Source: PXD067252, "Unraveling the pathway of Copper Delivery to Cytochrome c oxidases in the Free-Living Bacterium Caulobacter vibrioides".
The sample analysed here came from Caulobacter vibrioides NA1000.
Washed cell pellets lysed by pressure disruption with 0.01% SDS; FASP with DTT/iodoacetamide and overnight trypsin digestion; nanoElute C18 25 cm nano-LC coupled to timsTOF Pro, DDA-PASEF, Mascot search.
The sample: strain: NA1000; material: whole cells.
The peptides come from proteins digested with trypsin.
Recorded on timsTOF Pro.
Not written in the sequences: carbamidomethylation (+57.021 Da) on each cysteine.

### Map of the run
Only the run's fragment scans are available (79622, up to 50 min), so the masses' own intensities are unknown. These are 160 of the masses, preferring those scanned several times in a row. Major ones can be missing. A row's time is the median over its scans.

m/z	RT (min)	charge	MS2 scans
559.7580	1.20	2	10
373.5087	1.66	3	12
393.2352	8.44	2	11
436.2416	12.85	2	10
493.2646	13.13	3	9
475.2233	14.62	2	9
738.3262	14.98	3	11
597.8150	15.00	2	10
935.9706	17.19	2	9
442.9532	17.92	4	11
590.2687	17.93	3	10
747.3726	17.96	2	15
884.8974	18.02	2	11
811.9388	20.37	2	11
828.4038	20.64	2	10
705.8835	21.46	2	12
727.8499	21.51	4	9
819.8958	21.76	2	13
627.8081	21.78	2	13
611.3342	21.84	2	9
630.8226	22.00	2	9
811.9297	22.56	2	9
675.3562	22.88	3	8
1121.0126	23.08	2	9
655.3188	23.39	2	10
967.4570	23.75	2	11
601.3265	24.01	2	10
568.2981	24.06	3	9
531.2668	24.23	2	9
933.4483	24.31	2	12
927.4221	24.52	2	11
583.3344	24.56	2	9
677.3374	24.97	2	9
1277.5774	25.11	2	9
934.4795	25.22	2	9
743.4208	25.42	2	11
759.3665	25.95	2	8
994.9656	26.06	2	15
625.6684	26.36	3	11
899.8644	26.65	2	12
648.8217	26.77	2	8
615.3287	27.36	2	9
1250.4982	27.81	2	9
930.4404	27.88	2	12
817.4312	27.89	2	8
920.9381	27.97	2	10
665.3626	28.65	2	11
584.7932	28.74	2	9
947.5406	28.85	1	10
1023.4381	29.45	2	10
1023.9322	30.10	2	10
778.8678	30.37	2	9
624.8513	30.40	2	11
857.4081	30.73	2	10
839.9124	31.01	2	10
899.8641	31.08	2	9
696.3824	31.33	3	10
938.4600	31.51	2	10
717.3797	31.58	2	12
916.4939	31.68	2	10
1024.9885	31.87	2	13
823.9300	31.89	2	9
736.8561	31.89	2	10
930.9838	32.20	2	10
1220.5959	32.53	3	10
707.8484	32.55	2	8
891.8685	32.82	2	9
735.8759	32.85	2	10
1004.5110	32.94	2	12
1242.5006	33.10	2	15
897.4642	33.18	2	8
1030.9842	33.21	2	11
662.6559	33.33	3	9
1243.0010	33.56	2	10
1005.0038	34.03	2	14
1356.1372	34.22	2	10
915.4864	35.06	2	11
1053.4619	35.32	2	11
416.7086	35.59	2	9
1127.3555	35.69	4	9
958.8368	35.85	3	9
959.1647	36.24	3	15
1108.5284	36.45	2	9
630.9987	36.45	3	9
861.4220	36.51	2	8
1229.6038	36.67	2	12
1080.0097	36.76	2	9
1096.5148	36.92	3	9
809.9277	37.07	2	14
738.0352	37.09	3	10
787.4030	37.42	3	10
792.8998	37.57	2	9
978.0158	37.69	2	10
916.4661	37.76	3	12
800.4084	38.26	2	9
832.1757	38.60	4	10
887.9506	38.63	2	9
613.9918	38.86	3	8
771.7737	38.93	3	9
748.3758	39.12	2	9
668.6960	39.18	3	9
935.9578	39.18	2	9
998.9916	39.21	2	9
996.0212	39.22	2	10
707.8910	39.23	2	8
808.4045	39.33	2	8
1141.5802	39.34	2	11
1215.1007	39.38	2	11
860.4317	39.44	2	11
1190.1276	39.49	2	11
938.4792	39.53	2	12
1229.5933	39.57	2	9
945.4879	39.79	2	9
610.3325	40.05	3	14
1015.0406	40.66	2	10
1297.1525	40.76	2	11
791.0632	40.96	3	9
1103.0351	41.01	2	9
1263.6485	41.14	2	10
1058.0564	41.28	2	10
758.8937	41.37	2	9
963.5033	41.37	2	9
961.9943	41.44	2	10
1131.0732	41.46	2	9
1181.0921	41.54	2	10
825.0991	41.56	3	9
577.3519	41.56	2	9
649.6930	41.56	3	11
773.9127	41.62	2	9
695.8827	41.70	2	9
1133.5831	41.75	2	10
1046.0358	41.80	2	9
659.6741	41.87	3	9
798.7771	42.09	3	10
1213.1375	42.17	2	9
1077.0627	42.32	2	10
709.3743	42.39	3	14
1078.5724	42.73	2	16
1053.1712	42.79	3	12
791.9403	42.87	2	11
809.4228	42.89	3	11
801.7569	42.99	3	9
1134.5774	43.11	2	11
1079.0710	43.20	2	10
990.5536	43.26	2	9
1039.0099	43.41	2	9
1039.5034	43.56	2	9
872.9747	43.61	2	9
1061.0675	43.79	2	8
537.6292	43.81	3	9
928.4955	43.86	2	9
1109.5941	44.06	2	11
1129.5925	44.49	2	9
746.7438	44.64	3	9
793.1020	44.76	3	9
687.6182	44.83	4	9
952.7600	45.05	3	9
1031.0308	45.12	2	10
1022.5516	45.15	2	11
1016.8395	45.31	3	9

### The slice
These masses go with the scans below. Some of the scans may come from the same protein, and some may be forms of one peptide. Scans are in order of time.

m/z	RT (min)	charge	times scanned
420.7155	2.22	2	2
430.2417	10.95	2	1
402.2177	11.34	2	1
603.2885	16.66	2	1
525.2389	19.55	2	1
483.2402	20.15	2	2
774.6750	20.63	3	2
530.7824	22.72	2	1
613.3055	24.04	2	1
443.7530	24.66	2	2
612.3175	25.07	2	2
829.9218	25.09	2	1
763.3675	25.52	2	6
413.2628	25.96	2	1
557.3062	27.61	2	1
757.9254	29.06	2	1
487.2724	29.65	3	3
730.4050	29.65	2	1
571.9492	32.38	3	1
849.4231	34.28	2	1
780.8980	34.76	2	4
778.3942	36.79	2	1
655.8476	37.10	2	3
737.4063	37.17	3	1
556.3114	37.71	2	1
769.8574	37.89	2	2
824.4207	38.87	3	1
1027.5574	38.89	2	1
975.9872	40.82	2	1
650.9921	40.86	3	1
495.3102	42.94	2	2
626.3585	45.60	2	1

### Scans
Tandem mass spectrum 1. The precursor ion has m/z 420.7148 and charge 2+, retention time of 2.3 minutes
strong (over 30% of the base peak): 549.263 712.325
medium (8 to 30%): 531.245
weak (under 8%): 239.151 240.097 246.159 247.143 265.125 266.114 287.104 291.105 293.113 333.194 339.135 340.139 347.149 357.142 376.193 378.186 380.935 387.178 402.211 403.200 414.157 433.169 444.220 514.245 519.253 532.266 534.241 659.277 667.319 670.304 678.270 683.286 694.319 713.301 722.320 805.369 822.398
Ion assignments:
* 246.16 = y2 +AR
* 333.19 = y3 +S
* 549.26 = y5 +ES
* 712.33 = y6 +Y
* 402.21 = y4-H2O
* 531.25 = y5-H2O
* 694.32 = y6-H2O
* 403.20 = b3-H2O
* 293.11 = int(YE)
Rank 1: KYESSAR
Match confidence: fairly confident

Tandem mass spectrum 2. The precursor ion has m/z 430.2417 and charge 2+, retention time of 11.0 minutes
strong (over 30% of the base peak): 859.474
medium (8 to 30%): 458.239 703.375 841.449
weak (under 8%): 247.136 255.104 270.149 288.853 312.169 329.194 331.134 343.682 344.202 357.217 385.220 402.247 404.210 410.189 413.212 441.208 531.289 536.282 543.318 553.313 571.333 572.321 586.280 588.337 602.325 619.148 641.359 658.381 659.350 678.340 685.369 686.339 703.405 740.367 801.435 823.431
Ion assignments:
* 402.25 = y3 +LNR
* 531.29 = y4 +E
* 602.33 = y5 +A
* 703.38 = y6 +T
* 329.19 = b3 +RTA
* 458.24 = b4 +E
* 685.37 = b6 +LN
* 385.22 = y3-NH3
* 686.34 = y6-NH3
* 343.68 = y6-NH3++
* 312.17 = b3-NH3
* 441.21 = b4-NH3
* 553.31 = b5-H2O
* 859.47 = precursor
Rank 1: RTAELNR
Match confidence: confident

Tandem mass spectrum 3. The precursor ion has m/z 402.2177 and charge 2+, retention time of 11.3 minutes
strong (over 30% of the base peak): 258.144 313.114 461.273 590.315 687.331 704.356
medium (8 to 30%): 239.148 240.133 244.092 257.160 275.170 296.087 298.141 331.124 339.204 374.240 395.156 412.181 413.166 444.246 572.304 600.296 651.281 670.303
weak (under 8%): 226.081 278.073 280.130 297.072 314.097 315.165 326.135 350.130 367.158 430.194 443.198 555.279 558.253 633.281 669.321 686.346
Ion assignments:
* 275.17 = y2 +QK
* 374.24 = y3 +V
* 461.27 = y4 +S
* 590.32 = y5 +E
* 704.36 = y6 +N
* 430.19 = b4
* 257.16 = y2-H2O
* 258.14 = y2-NH3
* 444.25 = y4-NH3
* 572.30 = y5-H2O
* 686.35 = y6-H2O
* 687.33 = y6-NH3
* 326.14 = b3-NH3
* 412.18 = b4-H2O
* 413.17 = b4-NH3
* 315.17 = a3
* 226.08 = int(NE-H2O)
* 244.09 = int(NE)
* 313.11 = int(NES-H2O)
* 331.12 = int(NES)
Rank 1: VNESVQK
Match confidence: confident

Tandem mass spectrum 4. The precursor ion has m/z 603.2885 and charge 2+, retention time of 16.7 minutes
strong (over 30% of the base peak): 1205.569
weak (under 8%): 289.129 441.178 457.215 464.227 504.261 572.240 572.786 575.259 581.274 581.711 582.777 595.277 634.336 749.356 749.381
Ion assignments:
* 464.23 = y4
* 634.34 = y6 +LG
* 749.36 = y7 +D
* 457.22 = b4
* 572.24 = b5 +D
* 289.13 = y2-NH3
* 1205.57 = precursor
Rank 1: RANDDLGGTMR
Match confidence: fairly confident

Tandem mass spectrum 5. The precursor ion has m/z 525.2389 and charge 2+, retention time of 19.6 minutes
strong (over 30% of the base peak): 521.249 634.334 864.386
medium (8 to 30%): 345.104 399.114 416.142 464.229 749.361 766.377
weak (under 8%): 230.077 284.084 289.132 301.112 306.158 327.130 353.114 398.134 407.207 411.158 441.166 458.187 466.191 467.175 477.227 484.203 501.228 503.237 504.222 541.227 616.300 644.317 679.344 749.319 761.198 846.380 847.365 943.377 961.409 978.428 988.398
Compared with scan 4, this peptide measures about 156.10 Da lighter. The peaks in common include that scan's y4, y6 and y7. Moved by the same mass: scan 4's b4 to 301.11 (b3 here), b5 to 416.14 (b4 here).
Ion assignments:
* 306.16 = y2 +MR
* 407.21 = y3 +T
* 464.23 = y4 +G
* 521.25 = y5 +G
* 634.33 = y6 +L
* 749.36 = y7 +D
* 864.39 = y8 +D
* 978.43 = y9 +N
* 301.11 = b3 +AND
* 416.14 = b4 +D
* 289.13 = y2-NH3
* 503.24 = y5-H2O
* 504.22 = y5-NH3
* 846.38 = y8-H2O
* 847.37 = y8-NH3
* 961.41 = y9-NH3
* 284.08 = b3-NH3
* 398.13 = b4-H2O
* 399.11 = b4-NH3
* 230.08 = int(ND)
* 345.10 = int(NDD)
* 458.19 = int(NDDL)
Rank 1: ANDDLGGTMR
Match confidence: confident

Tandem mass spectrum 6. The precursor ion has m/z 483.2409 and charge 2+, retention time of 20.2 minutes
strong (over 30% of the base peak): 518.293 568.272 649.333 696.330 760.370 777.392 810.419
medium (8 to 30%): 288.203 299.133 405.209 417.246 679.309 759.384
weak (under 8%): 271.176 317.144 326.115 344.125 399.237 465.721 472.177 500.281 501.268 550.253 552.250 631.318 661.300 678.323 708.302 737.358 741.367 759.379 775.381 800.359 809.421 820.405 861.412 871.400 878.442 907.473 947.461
Ion assignments:
* 288.20 = y2 +LR
* 417.25 = y3 +E
* 518.29 = y4 +T
* 649.33 = y5 +M
* 777.39 = y6 +Q
* 878.44 = y7 +T
* 317.14 = b3 +STQ
* 271.18 = y2-NH3
* 399.24 = y3-H2O
* 500.28 = y4-H2O
* 501.27 = y4-NH3
* 631.32 = y5-H2O
* 759.38 = y6-H2O
* 760.37 = y6-NH3
* 861.41 = y7-NH3
* 299.13 = b3-H2O
Rank 1: STQMTELR
Match confidence: confident

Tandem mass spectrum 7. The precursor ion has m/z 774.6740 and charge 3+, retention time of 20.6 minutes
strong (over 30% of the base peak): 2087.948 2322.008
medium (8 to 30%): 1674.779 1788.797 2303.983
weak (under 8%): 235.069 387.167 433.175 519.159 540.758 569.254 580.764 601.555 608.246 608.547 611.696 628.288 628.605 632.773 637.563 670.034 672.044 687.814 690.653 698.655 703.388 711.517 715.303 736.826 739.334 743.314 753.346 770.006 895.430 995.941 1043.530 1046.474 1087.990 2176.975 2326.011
Ion assignments:
* 1788.80 = y18
* 995.94 = y20++ +TT
* 2087.95 = y21 +P
* 1087.99 = y22++ +S
* 433.18 = b4
* 608.25 = b12++
* 715.30 = b14++ +VD
* 753.35 = precursor-CH4SO+++
* 2322.01 = precursor
Rank 1: M(+15.99)SPTTDAAASHEVDASESEAATK
Match confidence: fairly confident

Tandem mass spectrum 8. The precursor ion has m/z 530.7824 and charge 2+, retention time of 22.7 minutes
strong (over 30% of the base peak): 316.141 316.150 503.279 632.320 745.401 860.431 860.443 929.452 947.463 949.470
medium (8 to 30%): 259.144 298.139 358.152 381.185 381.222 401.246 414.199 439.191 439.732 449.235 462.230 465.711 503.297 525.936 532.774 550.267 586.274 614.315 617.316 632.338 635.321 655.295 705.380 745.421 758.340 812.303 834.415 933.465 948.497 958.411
Ion assignments:
* 745.40 = y7
* 860.43 = y8 +D
* 947.46 = y9 +S
* 316.15 = b3 +LSD
* 929.45 = y9-H2O
* 298.14 = b3-H2O
Rank 1: LSDEDVAALK
Match confidence: tentative

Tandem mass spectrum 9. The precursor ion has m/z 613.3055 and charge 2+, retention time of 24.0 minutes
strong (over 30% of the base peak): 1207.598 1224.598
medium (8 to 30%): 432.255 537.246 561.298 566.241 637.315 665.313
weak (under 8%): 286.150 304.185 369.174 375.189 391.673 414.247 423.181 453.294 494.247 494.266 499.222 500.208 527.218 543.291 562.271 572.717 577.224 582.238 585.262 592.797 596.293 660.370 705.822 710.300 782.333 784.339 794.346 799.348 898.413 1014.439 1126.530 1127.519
Ion assignments: no assignments
Rank 1: unidentified

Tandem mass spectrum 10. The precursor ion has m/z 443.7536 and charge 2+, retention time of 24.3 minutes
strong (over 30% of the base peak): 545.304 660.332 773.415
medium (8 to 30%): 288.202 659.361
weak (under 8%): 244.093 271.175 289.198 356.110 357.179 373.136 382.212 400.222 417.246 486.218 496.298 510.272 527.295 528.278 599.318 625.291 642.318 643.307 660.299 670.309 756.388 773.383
Ion assignments:
* 288.20 = y2 +IR
* 417.25 = y3 +E
* 545.30 = y4 +Q
* 660.33 = y5 +D
* 773.42 = y6 +L
* 271.18 = y2-NH3
* 400.22 = y3-NH3
* 527.30 = y4-H2O
* 528.28 = y4-NH3
* 642.32 = y5-H2O
* 643.31 = y5-NH3
* 756.39 = y6-NH3
* 244.09 = int(DQ)
* 357.18 = int(LDQ)
* 373.14 = int(DQE)
* 486.22 = int(LDQE)
Rank 1: ILDQEIR
Match confidence: confident

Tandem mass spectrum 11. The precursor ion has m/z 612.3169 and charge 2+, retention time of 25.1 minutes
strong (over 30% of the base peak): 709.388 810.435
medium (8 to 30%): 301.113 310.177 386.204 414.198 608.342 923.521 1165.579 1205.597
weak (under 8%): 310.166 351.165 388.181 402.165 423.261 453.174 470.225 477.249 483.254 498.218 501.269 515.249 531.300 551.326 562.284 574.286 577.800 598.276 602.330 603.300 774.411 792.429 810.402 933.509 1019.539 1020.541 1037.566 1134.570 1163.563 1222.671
Ion assignments:
* 310.18 = y2 +YK
* 423.26 = y3 +I
* 551.33 = y4 +Q
* 608.34 = y5 +G
* 709.39 = y6 +T
* 810.44 = y7 +T
* 923.52 = y8 +I
* 1037.57 = y9 +N
* 301.11 = b3 +ADN
* 414.20 = b4 +I
* 515.25 = b5 +T
* 792.43 = y7-H2O
* 1020.54 = y9-NH3
* 1134.57 = y10-H2O
* 498.22 = b5-NH3
* 598.28 = b6-H2O
* 386.20 = a4
* 388.18 = int(TTGQ)
Rank 1: ADNITTGQIYK
Match confidence: confident

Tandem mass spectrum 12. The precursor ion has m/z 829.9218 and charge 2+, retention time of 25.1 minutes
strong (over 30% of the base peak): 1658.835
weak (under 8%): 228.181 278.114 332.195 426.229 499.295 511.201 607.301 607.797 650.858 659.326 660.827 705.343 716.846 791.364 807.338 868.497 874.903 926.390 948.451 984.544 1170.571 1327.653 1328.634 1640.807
Ion assignments:
* 332.20 = y3 +QGK
* 791.36 = y8
* 659.33 = y12++
* 716.85 = y13++ +D
* 868.50 = b7
* 1327.65 = b12
* 426.23 = b7-NH3++
Rank 1: ILDQEIRDADSAQGK
Match confidence: fairly confident

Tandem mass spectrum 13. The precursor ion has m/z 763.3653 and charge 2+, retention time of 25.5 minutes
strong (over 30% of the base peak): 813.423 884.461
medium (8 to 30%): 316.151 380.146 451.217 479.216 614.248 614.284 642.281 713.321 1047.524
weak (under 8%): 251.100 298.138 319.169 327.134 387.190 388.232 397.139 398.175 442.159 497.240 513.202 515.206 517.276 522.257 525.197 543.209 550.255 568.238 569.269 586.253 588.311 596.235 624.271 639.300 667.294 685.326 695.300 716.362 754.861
Ion assignments:
* 388.23 = y4
* 517.28 = y5 +E
* 588.31 = y6 +A
* 813.42 = y8 +PQ
* 884.46 = y9 +A
* 1047.52 = y10 +Y
* 316.15 = b3 +VTD
* 479.22 = b4 +Y
* 642.28 = b5 +Y
* 713.32 = b6 +A
* 298.14 = b3-H2O
* 624.27 = b5-H2O
* 695.30 = b6-H2O
* 451.22 = a4
* 614.28 = a5
* 685.33 = a6
* 754.86 = precursor-NH3++
* 327.13 = int(YY)
* 380.15 = int(TDY)
* 398.18 = int(YYA)
* 442.16 = int(DYY)
* 513.20 = int(DYYA)
* 543.21 = int(TDYY)
Rank 1: VTDYYAPQAEGGVR
Match confidence: confident

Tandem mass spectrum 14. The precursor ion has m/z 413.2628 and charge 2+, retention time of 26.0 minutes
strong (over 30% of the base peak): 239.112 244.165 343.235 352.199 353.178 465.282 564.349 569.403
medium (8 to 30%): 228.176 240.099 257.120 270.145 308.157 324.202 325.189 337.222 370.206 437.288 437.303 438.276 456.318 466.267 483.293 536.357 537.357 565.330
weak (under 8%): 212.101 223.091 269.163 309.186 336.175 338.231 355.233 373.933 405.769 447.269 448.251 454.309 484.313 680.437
Ion assignments:
* 244.17 = y2 +PK
* 343.24 = y3 +V
* 456.32 = y4 +L
* 569.40 = y5 +L
* 257.12 = b2 +QQ
* 370.21 = b3 +L
* 483.29 = b4 +L
* 680.44 = y6-NH3
* 239.11 = b2-H2O
* 240.10 = b2-NH3
* 352.20 = b3-H2O
* 353.18 = b3-NH3
* 465.28 = b4-H2O
* 466.27 = b4-NH3
* 564.35 = b5-H2O
* 565.33 = b5-NH3
* 355.23 = int(QLL)
Rank 1: QQLLVPK
Match confidence: confident

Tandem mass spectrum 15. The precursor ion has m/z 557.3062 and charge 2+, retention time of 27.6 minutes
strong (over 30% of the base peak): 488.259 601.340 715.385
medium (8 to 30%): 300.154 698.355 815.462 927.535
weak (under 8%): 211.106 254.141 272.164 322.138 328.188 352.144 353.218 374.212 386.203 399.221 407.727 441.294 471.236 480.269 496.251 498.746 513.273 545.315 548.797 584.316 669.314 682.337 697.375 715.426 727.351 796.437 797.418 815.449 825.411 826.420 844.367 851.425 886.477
Ion assignments:
* 374.21 = y3 +QAR
* 488.26 = y4 +N
* 601.34 = y5 +L
* 715.39 = y6 +N
* 407.73 = y7++ +V
* 927.54 = y8 +I
* 300.15 = b3 +ADI
* 399.22 = b4 +V
* 513.27 = b5 +N
* 471.24 = y4-NH3
* 584.32 = y5-NH3
* 698.36 = y6-NH3
* 797.42 = y7-NH3
* 851.43 = b8-NH3
* 272.16 = a3
* 548.80 = precursor-NH3++
* 328.19 = int(DIV)
Rank 1: ADIVNLNQAR
Match confidence: confident

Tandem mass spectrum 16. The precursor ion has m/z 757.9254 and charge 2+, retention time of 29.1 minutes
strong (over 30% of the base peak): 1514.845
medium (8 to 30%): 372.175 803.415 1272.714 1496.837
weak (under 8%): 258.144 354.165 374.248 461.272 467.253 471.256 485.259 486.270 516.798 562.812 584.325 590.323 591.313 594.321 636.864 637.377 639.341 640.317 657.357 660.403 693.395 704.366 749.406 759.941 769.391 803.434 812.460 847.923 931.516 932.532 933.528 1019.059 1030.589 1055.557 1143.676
Relative to scan 3, this peptide measures about 711.42 Da heavier. Recurring here: scan 3's y4, y5 and y6.
Ion assignments:
* 461.27 = y4
* 590.32 = y5 +E
* 704.37 = y6 +N
* 803.43 = y7 +V
* 931.52 = y8 +K
* 1030.59 = y9 +V
* 1143.68 = y10 +I
* 1272.71 = y11 +E
* 636.86 = y11++
* 693.40 = y12++ +I
* 372.18 = b3 +EIE
* 485.26 = b4 +I
* 584.33 = b5 +V
* 258.14 = y2-NH3
* 354.17 = b3-H2O
* 467.25 = b4-H2O
* 749.41 = precursor-NH3++
* 1514.85 = precursor
* 471.26 = int(KVNE)
Rank 1: EIEIVKVNESVQK
Match confidence: confident

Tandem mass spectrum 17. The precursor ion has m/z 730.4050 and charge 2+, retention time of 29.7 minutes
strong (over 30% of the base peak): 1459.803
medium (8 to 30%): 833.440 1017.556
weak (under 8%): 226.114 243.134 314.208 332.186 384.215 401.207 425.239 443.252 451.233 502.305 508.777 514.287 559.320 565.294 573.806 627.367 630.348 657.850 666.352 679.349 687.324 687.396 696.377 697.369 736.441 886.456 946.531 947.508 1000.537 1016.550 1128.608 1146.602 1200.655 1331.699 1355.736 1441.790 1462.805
Ion assignments:
* 502.31 = y5
* 559.32 = y6 +G
* 696.38 = y7 +H
* 833.44 = y8 +H
* 946.53 = y9 +L
* 1017.56 = y10 +A
* 1146.60 = y11 +E
* 573.81 = y11++
* 630.35 = y12++ +I
* 314.21 = b3 +SLI
* 443.25 = b4 +E
* 514.29 = b5 +A
* 627.37 = b6 +L
* 1128.61 = b11
* 679.35 = y7-NH3
* 1000.54 = y10-NH3
* 565.29 = y11-NH3++
* 1355.74 = y13-NH3
* 425.24 = b4-H2O
* 1459.80 = precursor
* 451.23 = int(EALH)
Rank 1: SLIEALHHGGLANK
Match confidence: confident

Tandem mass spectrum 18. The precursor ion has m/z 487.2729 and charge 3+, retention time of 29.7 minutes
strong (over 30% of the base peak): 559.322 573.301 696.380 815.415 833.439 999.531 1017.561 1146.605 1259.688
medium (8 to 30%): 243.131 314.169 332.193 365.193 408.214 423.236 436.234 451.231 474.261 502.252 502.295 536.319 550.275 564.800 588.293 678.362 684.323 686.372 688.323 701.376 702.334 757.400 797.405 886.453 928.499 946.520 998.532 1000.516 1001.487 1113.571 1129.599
Same neutral mass as scan 17, in a different charge state and at about the same time. Shared peaks include scan 17's y5, y6, y7, y8, y9, y10 and y11.
Ion assignments:
* 332.19 = y3 +ANK
* 502.30 = y5 +GL
* 559.32 = y6 +G
* 696.38 = y7 +H
* 833.44 = y8 +H
* 946.52 = y9 +L
* 1017.56 = y10 +A
* 1146.61 = y11 +E
* 1259.69 = y12 +I
* 564.80 = y11-H2O++
* 365.19 = int(HGGL)
* 451.23 = int(EALH)
Rank 1: SLIEALHHGGLANK
Match confidence: confident

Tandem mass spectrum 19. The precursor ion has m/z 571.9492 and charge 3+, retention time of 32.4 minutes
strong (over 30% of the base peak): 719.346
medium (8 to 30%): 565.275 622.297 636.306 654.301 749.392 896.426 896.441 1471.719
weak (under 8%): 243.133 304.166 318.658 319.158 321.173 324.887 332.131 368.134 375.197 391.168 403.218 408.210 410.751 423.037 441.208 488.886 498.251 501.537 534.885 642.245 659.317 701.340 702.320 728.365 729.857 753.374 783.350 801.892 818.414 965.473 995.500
Ion assignments:
* 304.17 = y2 +ER
* 622.30 = y6
* 719.35 = y7 +P
* 818.41 = y8 +V
* 1471.72 = y14
* 243.13 = b2 +LE
* 565.28 = b5 +NAH
* 636.31 = b6 +A
* 318.66 = b6++
* 749.39 = b7 +I
* 375.20 = b7++
* 896.43 = b8 +M(+15.99)
* 995.50 = b9 +V
* 498.25 = b9++
* 701.34 = y7-H2O
* 702.32 = y7-NH3
Rank 1: LENAHAIM(+15.99)VPGGFGER
Match confidence: confident

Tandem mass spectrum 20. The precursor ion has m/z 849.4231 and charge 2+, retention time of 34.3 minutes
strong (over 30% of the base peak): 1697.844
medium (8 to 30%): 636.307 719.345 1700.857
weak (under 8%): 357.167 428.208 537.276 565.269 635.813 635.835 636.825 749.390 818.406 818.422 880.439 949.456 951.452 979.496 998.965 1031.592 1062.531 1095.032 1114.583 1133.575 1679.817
Compared with scan 19, the neutral mass is about 15.99 Da lighter. The peaks in common include that scan's b5, b6, b7, y7 and y8. Moved by the same mass: that scan's b8 to 880.44, b9 to 979.50.
Ion assignments:
* 719.35 = y7
* 818.42 = y8 +V
* 949.46 = y9 +M
* 1062.53 = y10 +I
* 635.81 = y12++ +HA
* 428.21 = b4
* 565.27 = b5 +H
* 636.31 = b6 +A
* 749.39 = b7 +I
* 880.44 = b8 +M
* 979.50 = b9 +V
* 1133.58 = b11 +PG
* 537.28 = a5
* 1697.84 = precursor
Rank 1: LENAHAIMVPGGFGER
Match confidence: fairly confident

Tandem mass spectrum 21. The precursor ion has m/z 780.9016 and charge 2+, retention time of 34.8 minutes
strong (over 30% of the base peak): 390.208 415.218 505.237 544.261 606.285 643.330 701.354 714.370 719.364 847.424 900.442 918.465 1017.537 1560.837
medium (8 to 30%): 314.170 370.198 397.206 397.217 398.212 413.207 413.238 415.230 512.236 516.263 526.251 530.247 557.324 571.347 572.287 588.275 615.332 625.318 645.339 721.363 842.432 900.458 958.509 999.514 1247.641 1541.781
Ion assignments:
* 390.21 = y3 +QSR
* 505.24 = y4 +D
* 606.29 = y5 +T
* 719.36 = y6 +L
* 847.42 = y7 +Q
* 918.47 = y8 +A
* 1017.54 = y9 +V
* 1247.64 = y11 +TE
* 314.17 = b3 +ALE
* 415.22 = b4 +T
* 544.26 = b5 +E
* 643.33 = b6 +V
* 714.37 = b7 +A
* 842.43 = b8 +Q
* 588.28 = y5-H2O
* 701.35 = y6-H2O
* 900.46 = y8-H2O
* 999.51 = y9-H2O
* 397.21 = b4-H2O
* 526.25 = b5-H2O
* 625.32 = b6-H2O
* 516.26 = a5
* 615.33 = a6
Rank 1: ALETEVAQLTDQSR
Match confidence: confident

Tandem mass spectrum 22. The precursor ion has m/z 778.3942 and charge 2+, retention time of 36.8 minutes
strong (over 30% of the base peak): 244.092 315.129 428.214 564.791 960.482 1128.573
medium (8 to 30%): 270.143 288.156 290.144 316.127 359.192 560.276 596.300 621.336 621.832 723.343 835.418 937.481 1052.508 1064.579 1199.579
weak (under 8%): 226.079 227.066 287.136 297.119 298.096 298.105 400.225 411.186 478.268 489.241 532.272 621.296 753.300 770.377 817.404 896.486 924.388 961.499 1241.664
Ion assignments:
* 290.14 = y2 +DR
* 532.27 = y4 +IE
* 960.48 = y8
* 1128.57 = y10 +PA
* 564.79 = y10++
* 1241.66 = y11 +L
* 621.34 = y11++
* 244.09 = b2 +NE
* 315.13 = b3 +A
* 428.21 = b4 +L
* 596.30 = b6 +PA
* 896.49 = y8-CH4SO
* 1064.58 = y10-CH4SO
* 226.08 = b2-H2O
* 227.07 = b2-NH3
* 297.12 = b3-H2O
* 298.11 = b3-NH3
* 411.19 = b4-NH3
* 287.14 = a3
Rank 1: NEALPAPM(+15.99)LAIEDR
Match confidence: fairly confident
Likely also present: SSLAFDTIYAEGQR, charge 2, m/z 779.38; its peaks: b3 288.16, b4 359.19, y4 489.24, y5 560.28, y6 723.34, b8 835.42, y9 1052.51

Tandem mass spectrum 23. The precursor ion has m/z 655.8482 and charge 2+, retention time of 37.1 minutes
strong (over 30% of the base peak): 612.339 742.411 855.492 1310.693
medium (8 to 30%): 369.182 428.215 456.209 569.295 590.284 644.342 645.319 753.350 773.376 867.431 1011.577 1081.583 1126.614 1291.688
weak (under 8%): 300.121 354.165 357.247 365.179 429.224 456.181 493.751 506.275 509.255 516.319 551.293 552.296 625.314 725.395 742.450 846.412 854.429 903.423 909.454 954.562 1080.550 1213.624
Ion assignments:
* 516.32 = y4
* 742.41 = y6 +PE
* 855.49 = y7 +L
* 954.56 = y8 +V
* 1011.58 = y9 +G
* 1126.61 = y10 +N(+0.98)
* 612.34 = y11++ +P
* 300.12 = b3 +SPN(+0.98)
* 456.21 = b5 +GV
* 569.30 = b6 +L
* 725.40 = y6-NH3
* 551.29 = b6-H2O
* 428.22 = a5
* 1310.69 = precursor
Rank 1: SPN(+0.98)GVLPEIVER
Match confidence: confident

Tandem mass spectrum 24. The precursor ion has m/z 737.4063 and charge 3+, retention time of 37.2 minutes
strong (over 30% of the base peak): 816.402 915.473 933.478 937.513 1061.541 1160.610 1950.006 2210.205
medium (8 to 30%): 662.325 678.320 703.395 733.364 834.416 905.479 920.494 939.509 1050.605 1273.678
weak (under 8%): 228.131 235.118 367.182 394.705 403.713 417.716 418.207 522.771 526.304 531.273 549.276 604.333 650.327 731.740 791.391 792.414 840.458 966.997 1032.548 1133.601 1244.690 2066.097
Ion assignments:
* 604.33 = y5
* 703.40 = y6 +V
* 840.46 = y7 +H
* 937.51 = y8 +P
* 1050.61 = y9 +I
* 662.33 = b6
* 733.36 = b7 +A
* 367.18 = b7++
* 834.42 = b8 +T
* 417.72 = b8++
* 933.48 = b9 +V
* 1061.54 = b10 +Q
* 531.27 = b10++
* 1160.61 = b11 +V
* 1273.68 = b12 +I
* 1032.55 = b19++
* 920.49 = y8-NH3
* 816.40 = b8-H2O
* 915.47 = b9-H2O
* 967.00 = b18-H2O++
* 2210.21 = precursor
* 235.12 = int(PH)
* 549.28 = int(PHVTN)
* 678.32 = int(PHVTNE)
Rank 1: RGDYLGATVQVIPHVTNEIK
Match confidence: confident

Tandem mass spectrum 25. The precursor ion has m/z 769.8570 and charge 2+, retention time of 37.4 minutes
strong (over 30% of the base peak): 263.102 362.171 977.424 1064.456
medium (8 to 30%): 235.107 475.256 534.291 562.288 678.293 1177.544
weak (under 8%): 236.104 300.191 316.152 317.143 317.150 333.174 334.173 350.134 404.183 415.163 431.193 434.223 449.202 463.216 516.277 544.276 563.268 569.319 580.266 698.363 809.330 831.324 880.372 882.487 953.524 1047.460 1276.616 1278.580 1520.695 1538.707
Ion assignments:
* 333.17 = y3 +GEK
* 434.22 = y4 +T
* 563.27 = y5 +E
* 678.29 = y6 +D
* 809.33 = y7 +M
* 880.37 = y8 +A
* 977.42 = y9 +P
* 1064.46 = y10 +S
* 1177.54 = y11 +L
* 1276.62 = y12 +V
* 263.10 = b2 +DF
* 362.17 = b3 +V
* 475.26 = b4 +L
* 562.29 = b5 +S
* 316.15 = y3-NH3
* 580.27 = y11-H2O++
* 544.28 = b5-H2O
* 235.11 = a2
* 334.17 = a3
* 534.29 = a5
* 1538.71 = precursor
* 300.19 = int(VLS)
* 415.16 = int(PAMD)
Rank 1: DFVLSPAMDETGEK
Match confidence: confident

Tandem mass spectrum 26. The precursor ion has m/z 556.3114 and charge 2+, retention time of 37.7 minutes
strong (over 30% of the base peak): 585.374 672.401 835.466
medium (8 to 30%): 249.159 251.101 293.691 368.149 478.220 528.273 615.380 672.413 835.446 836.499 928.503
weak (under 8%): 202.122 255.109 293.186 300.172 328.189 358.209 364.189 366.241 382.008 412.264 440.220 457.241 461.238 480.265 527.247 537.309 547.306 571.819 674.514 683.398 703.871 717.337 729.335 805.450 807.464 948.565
Ion assignments:
* 585.37 = y5
* 293.19 = y5++
* 672.40 = y6 +S
* 835.47 = y7 +Y
* 948.57 = y8 +L
* 440.22 = b3 +YLY
* 527.25 = b4 +S
* 358.21 = y3-NH3
* 328.19 = y6-NH3++
* 249.16 = a2
* 547.31 = precursor-H2O++
* 251.10 = int(YS)
* 364.19 = int(LYS)
* 461.24 = int(LYSP)
Rank 1: YLYSPLLSR
Match confidence: confident

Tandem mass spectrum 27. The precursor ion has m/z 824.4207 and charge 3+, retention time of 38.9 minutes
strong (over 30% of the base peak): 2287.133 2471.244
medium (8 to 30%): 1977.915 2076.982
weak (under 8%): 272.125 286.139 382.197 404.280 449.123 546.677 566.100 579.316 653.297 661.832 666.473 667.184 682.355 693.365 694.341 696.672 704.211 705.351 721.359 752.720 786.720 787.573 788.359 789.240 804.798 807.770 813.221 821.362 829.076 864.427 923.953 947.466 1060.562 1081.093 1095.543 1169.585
Ion assignments:
* 947.47 = y9
* 1060.56 = y10 +L
* 923.95 = y17++
* 1977.92 = y18 +M
* 2076.98 = y19 +V
* 1095.54 = y20++ +L
* 2287.13 = y21 +P
* 2471.24 = precursor
* 286.14 = int(DVA)
Rank 1: LAPLVMHFSDGDKLSDEDVAALK
Match confidence: fairly confident

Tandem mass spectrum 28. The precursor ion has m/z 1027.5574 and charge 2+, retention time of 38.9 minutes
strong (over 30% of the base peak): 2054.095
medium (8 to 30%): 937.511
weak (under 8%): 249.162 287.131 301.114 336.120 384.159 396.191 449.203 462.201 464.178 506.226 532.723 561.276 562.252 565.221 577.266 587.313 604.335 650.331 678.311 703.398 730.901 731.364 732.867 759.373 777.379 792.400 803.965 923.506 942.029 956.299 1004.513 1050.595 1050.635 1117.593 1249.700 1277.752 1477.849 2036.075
Compared with scan 24, this peptide measures about 156.10 Da lighter. Shared peaks include that scan's y5, y6, y8 and y9. Moved by the same mass: scan 24's b6 to 506.23 (b5 here), b7 to 577.27 (b6 here), b8 to 678.31 (b7 here), b9 to 777.38 (b8 here), b11 to 1004.51 (b10 here).
Ion assignments:
* 604.34 = y5
* 703.40 = y6 +V
* 937.51 = y8 +PH
* 1050.60 = y9 +I
* 1477.85 = y13
* 336.12 = b3 +GDY
* 449.20 = b4 +L
* 506.23 = b5 +G
* 577.27 = b6 +A
* 678.31 = b7 +T
* 777.38 = b8 +V
* 1004.51 = b10 +QV
* 1117.59 = b11 +I
* 759.37 = b8-H2O
* 2054.10 = precursor
Rank 1: GDYLGATVQVIPHVTNEIK
Match confidence: fairly confident

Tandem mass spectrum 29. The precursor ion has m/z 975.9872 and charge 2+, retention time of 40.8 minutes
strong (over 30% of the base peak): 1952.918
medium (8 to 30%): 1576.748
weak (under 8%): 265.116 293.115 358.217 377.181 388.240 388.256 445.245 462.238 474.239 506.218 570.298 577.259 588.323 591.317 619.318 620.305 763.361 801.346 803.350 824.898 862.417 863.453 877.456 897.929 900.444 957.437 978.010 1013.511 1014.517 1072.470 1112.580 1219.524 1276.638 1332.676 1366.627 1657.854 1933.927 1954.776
Ion assignments:
* 388.26 = y4
* 763.36 = y7 +MED
* 1013.51 = y9 +HL
* 1112.58 = y10 +V
* 1332.68 = y12 +GY
* 293.12 = b2 +YE
* 506.22 = b4 +VN
* 619.32 = b5 +I
* 265.12 = a2
* 591.32 = a5
Rank 1: YEVNIGYVHLMEDAGLK
Match confidence: fairly confident
Likely also present: ASFAPLFFDGVSHDESAR, charge 2, m/z 976.96; its peaks: b4 377.18, b5 474.24, y5 577.26, y7 801.35, y9 957.44, y10 1072.47, y14 1576.75

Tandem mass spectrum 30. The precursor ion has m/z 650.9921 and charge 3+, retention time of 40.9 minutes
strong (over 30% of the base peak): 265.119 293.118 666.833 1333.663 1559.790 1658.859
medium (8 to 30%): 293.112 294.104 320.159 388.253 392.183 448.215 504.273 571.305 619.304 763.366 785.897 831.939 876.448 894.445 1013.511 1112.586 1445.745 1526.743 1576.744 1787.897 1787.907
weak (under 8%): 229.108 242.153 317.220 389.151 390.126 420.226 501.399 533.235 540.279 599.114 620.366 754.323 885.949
The same neutral mass as scan 29, at another charge and at about the same time. Shared peaks include scan 29's b2, b5, y4, y7, y9 and y10.
Ion assignments:
* 317.22 = y3 +GLK
* 388.25 = y4 +A
* 763.37 = y7 +MED
* 876.45 = y8 +L
* 1013.51 = y9 +H
* 1112.59 = y10 +V
* 666.83 = y12++ +GY
* 1445.75 = y13 +I
* 1559.79 = y14 +N
* 1658.86 = y15 +V
* 1787.90 = y16 +E
* 894.45 = y16++
* 293.11 = b2 +YE
* 392.18 = b3 +V
* 619.30 = b5 +NI
* 885.95 = y16-NH3++
* 265.12 = a2
* 320.16 = int(GYV)
* 448.22 = int(NIGY)
Rank 1: YEVNIGYVHLMEDAGLK
Match confidence: confident

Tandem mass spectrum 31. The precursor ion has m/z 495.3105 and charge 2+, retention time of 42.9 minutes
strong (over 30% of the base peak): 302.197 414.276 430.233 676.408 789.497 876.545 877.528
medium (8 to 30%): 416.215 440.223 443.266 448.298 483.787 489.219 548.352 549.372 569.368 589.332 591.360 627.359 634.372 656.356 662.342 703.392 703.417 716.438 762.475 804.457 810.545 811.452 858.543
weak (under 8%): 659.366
Ion assignments:
* 548.35 = y4
* 676.41 = y5 +Q
* 789.50 = y6 +L
* 876.55 = y7 +S
* 589.33 = b5
Rank 1: ISLQFLIR
Match confidence: confident

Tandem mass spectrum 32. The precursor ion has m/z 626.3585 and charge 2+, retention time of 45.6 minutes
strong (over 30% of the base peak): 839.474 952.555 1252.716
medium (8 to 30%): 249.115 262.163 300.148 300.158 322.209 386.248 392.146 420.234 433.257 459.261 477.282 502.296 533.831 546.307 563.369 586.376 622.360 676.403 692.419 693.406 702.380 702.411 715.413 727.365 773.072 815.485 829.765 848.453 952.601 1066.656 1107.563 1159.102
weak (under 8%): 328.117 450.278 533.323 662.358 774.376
Ion assignments:
* 450.28 = y3 +FKR
* 563.37 = y4 +I
* 692.42 = y5 +E
* 839.47 = y6 +F
* 420.23 = y6++
* 952.56 = y7 +L
* 533.32 = y8++ +L
* 300.16 = b3 +DAL
* 433.26 = y3-NH3
Rank 1: DALLFEIFKR
Match confidence: confident

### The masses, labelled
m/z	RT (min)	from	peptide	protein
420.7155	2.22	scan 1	KYESSAR	PspA/IM30 family regulatory protein (A0A0H3CC43)
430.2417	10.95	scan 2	RTAELNR	TetR-family transcriptional regulator (A0A0H3C9Q1)
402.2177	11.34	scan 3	VNESVQK	PspA/IM30 family regulatory protein (A0A0H3CC43)
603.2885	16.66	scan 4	RANDDLGGTMR	pyrG
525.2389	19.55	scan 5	ANDDLGGTMR	pyrG
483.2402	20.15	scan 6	STQMTELR	PspA/IM30 family regulatory protein (A0A0H3CC43)
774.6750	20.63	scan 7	M(+15.99)SPTTDAAASHEVDASESEAATK	TetR-family transcriptional regulator (A0A0H3C9Q1)
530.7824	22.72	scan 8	LSDEDVAALK (uncertain)	Beta-lactamase repressor (A0A0H3CFG0), if the peptide is right
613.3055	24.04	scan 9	not assigned	-
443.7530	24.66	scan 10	ILDQEIR	PspA/IM30 family regulatory protein (A0A0H3CC43)
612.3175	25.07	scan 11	ADNITTGQIYK	pyrG
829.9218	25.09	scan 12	ILDQEIRDADSAQGK	PspA/IM30 family regulatory protein (A0A0H3CC43)
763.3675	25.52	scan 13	VTDYYAPQAEGGVR	dTDP-4-dehydrorhamnose 3,5-epimerase (A0A0H3CD10)
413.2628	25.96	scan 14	QQLLVPK	dTDP-4-dehydrorhamnose 3,5-epimerase (A0A0H3CD10)
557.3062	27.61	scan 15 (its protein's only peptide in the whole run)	ADIVNLNQAR	DUF4169 domain-containing protein (A0A0H3C9U9) (rests on one peptide)
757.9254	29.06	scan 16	EIEIVKVNESVQK	PspA/IM30 family regulatory protein (A0A0H3CC43)
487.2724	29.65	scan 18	SLIEALHHGGLANK	pyrG
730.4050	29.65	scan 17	SLIEALHHGGLANK	pyrG
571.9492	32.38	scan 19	LENAHAIM(+15.99)VPGGFGER	pyrG
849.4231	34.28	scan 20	LENAHAIMVPGGFGER	pyrG
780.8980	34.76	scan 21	ALETEVAQLTDQSR	PspA/IM30 family regulatory protein (A0A0H3CC43)
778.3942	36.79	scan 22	NEALPAPM(+15.99)LAIEDR	PspA/IM30 family regulatory protein (A0A0H3CC43)
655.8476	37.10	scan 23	SPN(+0.98)GVLPEIVER	pyrG
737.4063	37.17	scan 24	RGDYLGATVQVIPHVTNEIK	pyrG
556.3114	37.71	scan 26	YLYSPLLSR	Beta-lactamase repressor (A0A0H3CFG0)
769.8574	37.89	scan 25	DFVLSPAMDETGEK	pyrG
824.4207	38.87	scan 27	LAPLVMHFSDGDKLSDEDVAALK	Beta-lactamase repressor (A0A0H3CFG0)
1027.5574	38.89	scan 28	GDYLGATVQVIPHVTNEIK	pyrG
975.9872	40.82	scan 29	YEVNIGYVHLMEDAGLK	pyrG
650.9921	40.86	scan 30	YEVNIGYVHLMEDAGLK	pyrG
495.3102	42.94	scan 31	ISLQFLIR	TetR-family transcriptional regulator (A0A0H3C9Q1)
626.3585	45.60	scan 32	DALLFEIFKR	TetR-family transcriptional regulator (A0A0H3C9Q1)

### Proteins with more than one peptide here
- Scans 1, 3, 6, 10, 12, 16, 21 and 22: 8 peptides of PspA/IM30 family regulatory protein (CCNA_02447, A0A0H3CC43). These scans cover residues 30-44, 58-78, 107-114, 137-149 and 229-242 of its 252 residues.
- Scans 2, 7, 31 and 32: 4 peptides of TetR-family transcriptional regulator (CCNA_02161, A0A0H3C9Q1). These scans cover residues 1-23, 66-82 and 124-131 of its 222 residues.
- Scans 4, 5, 11, 17, 18, 19, 20, 23, 24, 25, 28, 29 and 30: 10 peptides of CTP synthase (pyrG, B8GW64). These scans cover residues 86-96, 104-137, 313-326, 350-365, 437-447, 478-494 and 499-510 of its 550 residues.
- Scans 13 and 14: 2 peptides of dTDP-4-dehydrorhamnose 3,5-epimerase (CCNA_03748, A0A0H3CD10). These scans cover residues 109-115 and 134-147 of its 185 residues.
- Scans 26 and 27: 2 peptides of Beta-lactamase repressor (CCNA_03622, A0A0H3CFG0). These scans cover residues 62-70 and 90-112 of its 120 residues. Scan 8 may belong here too.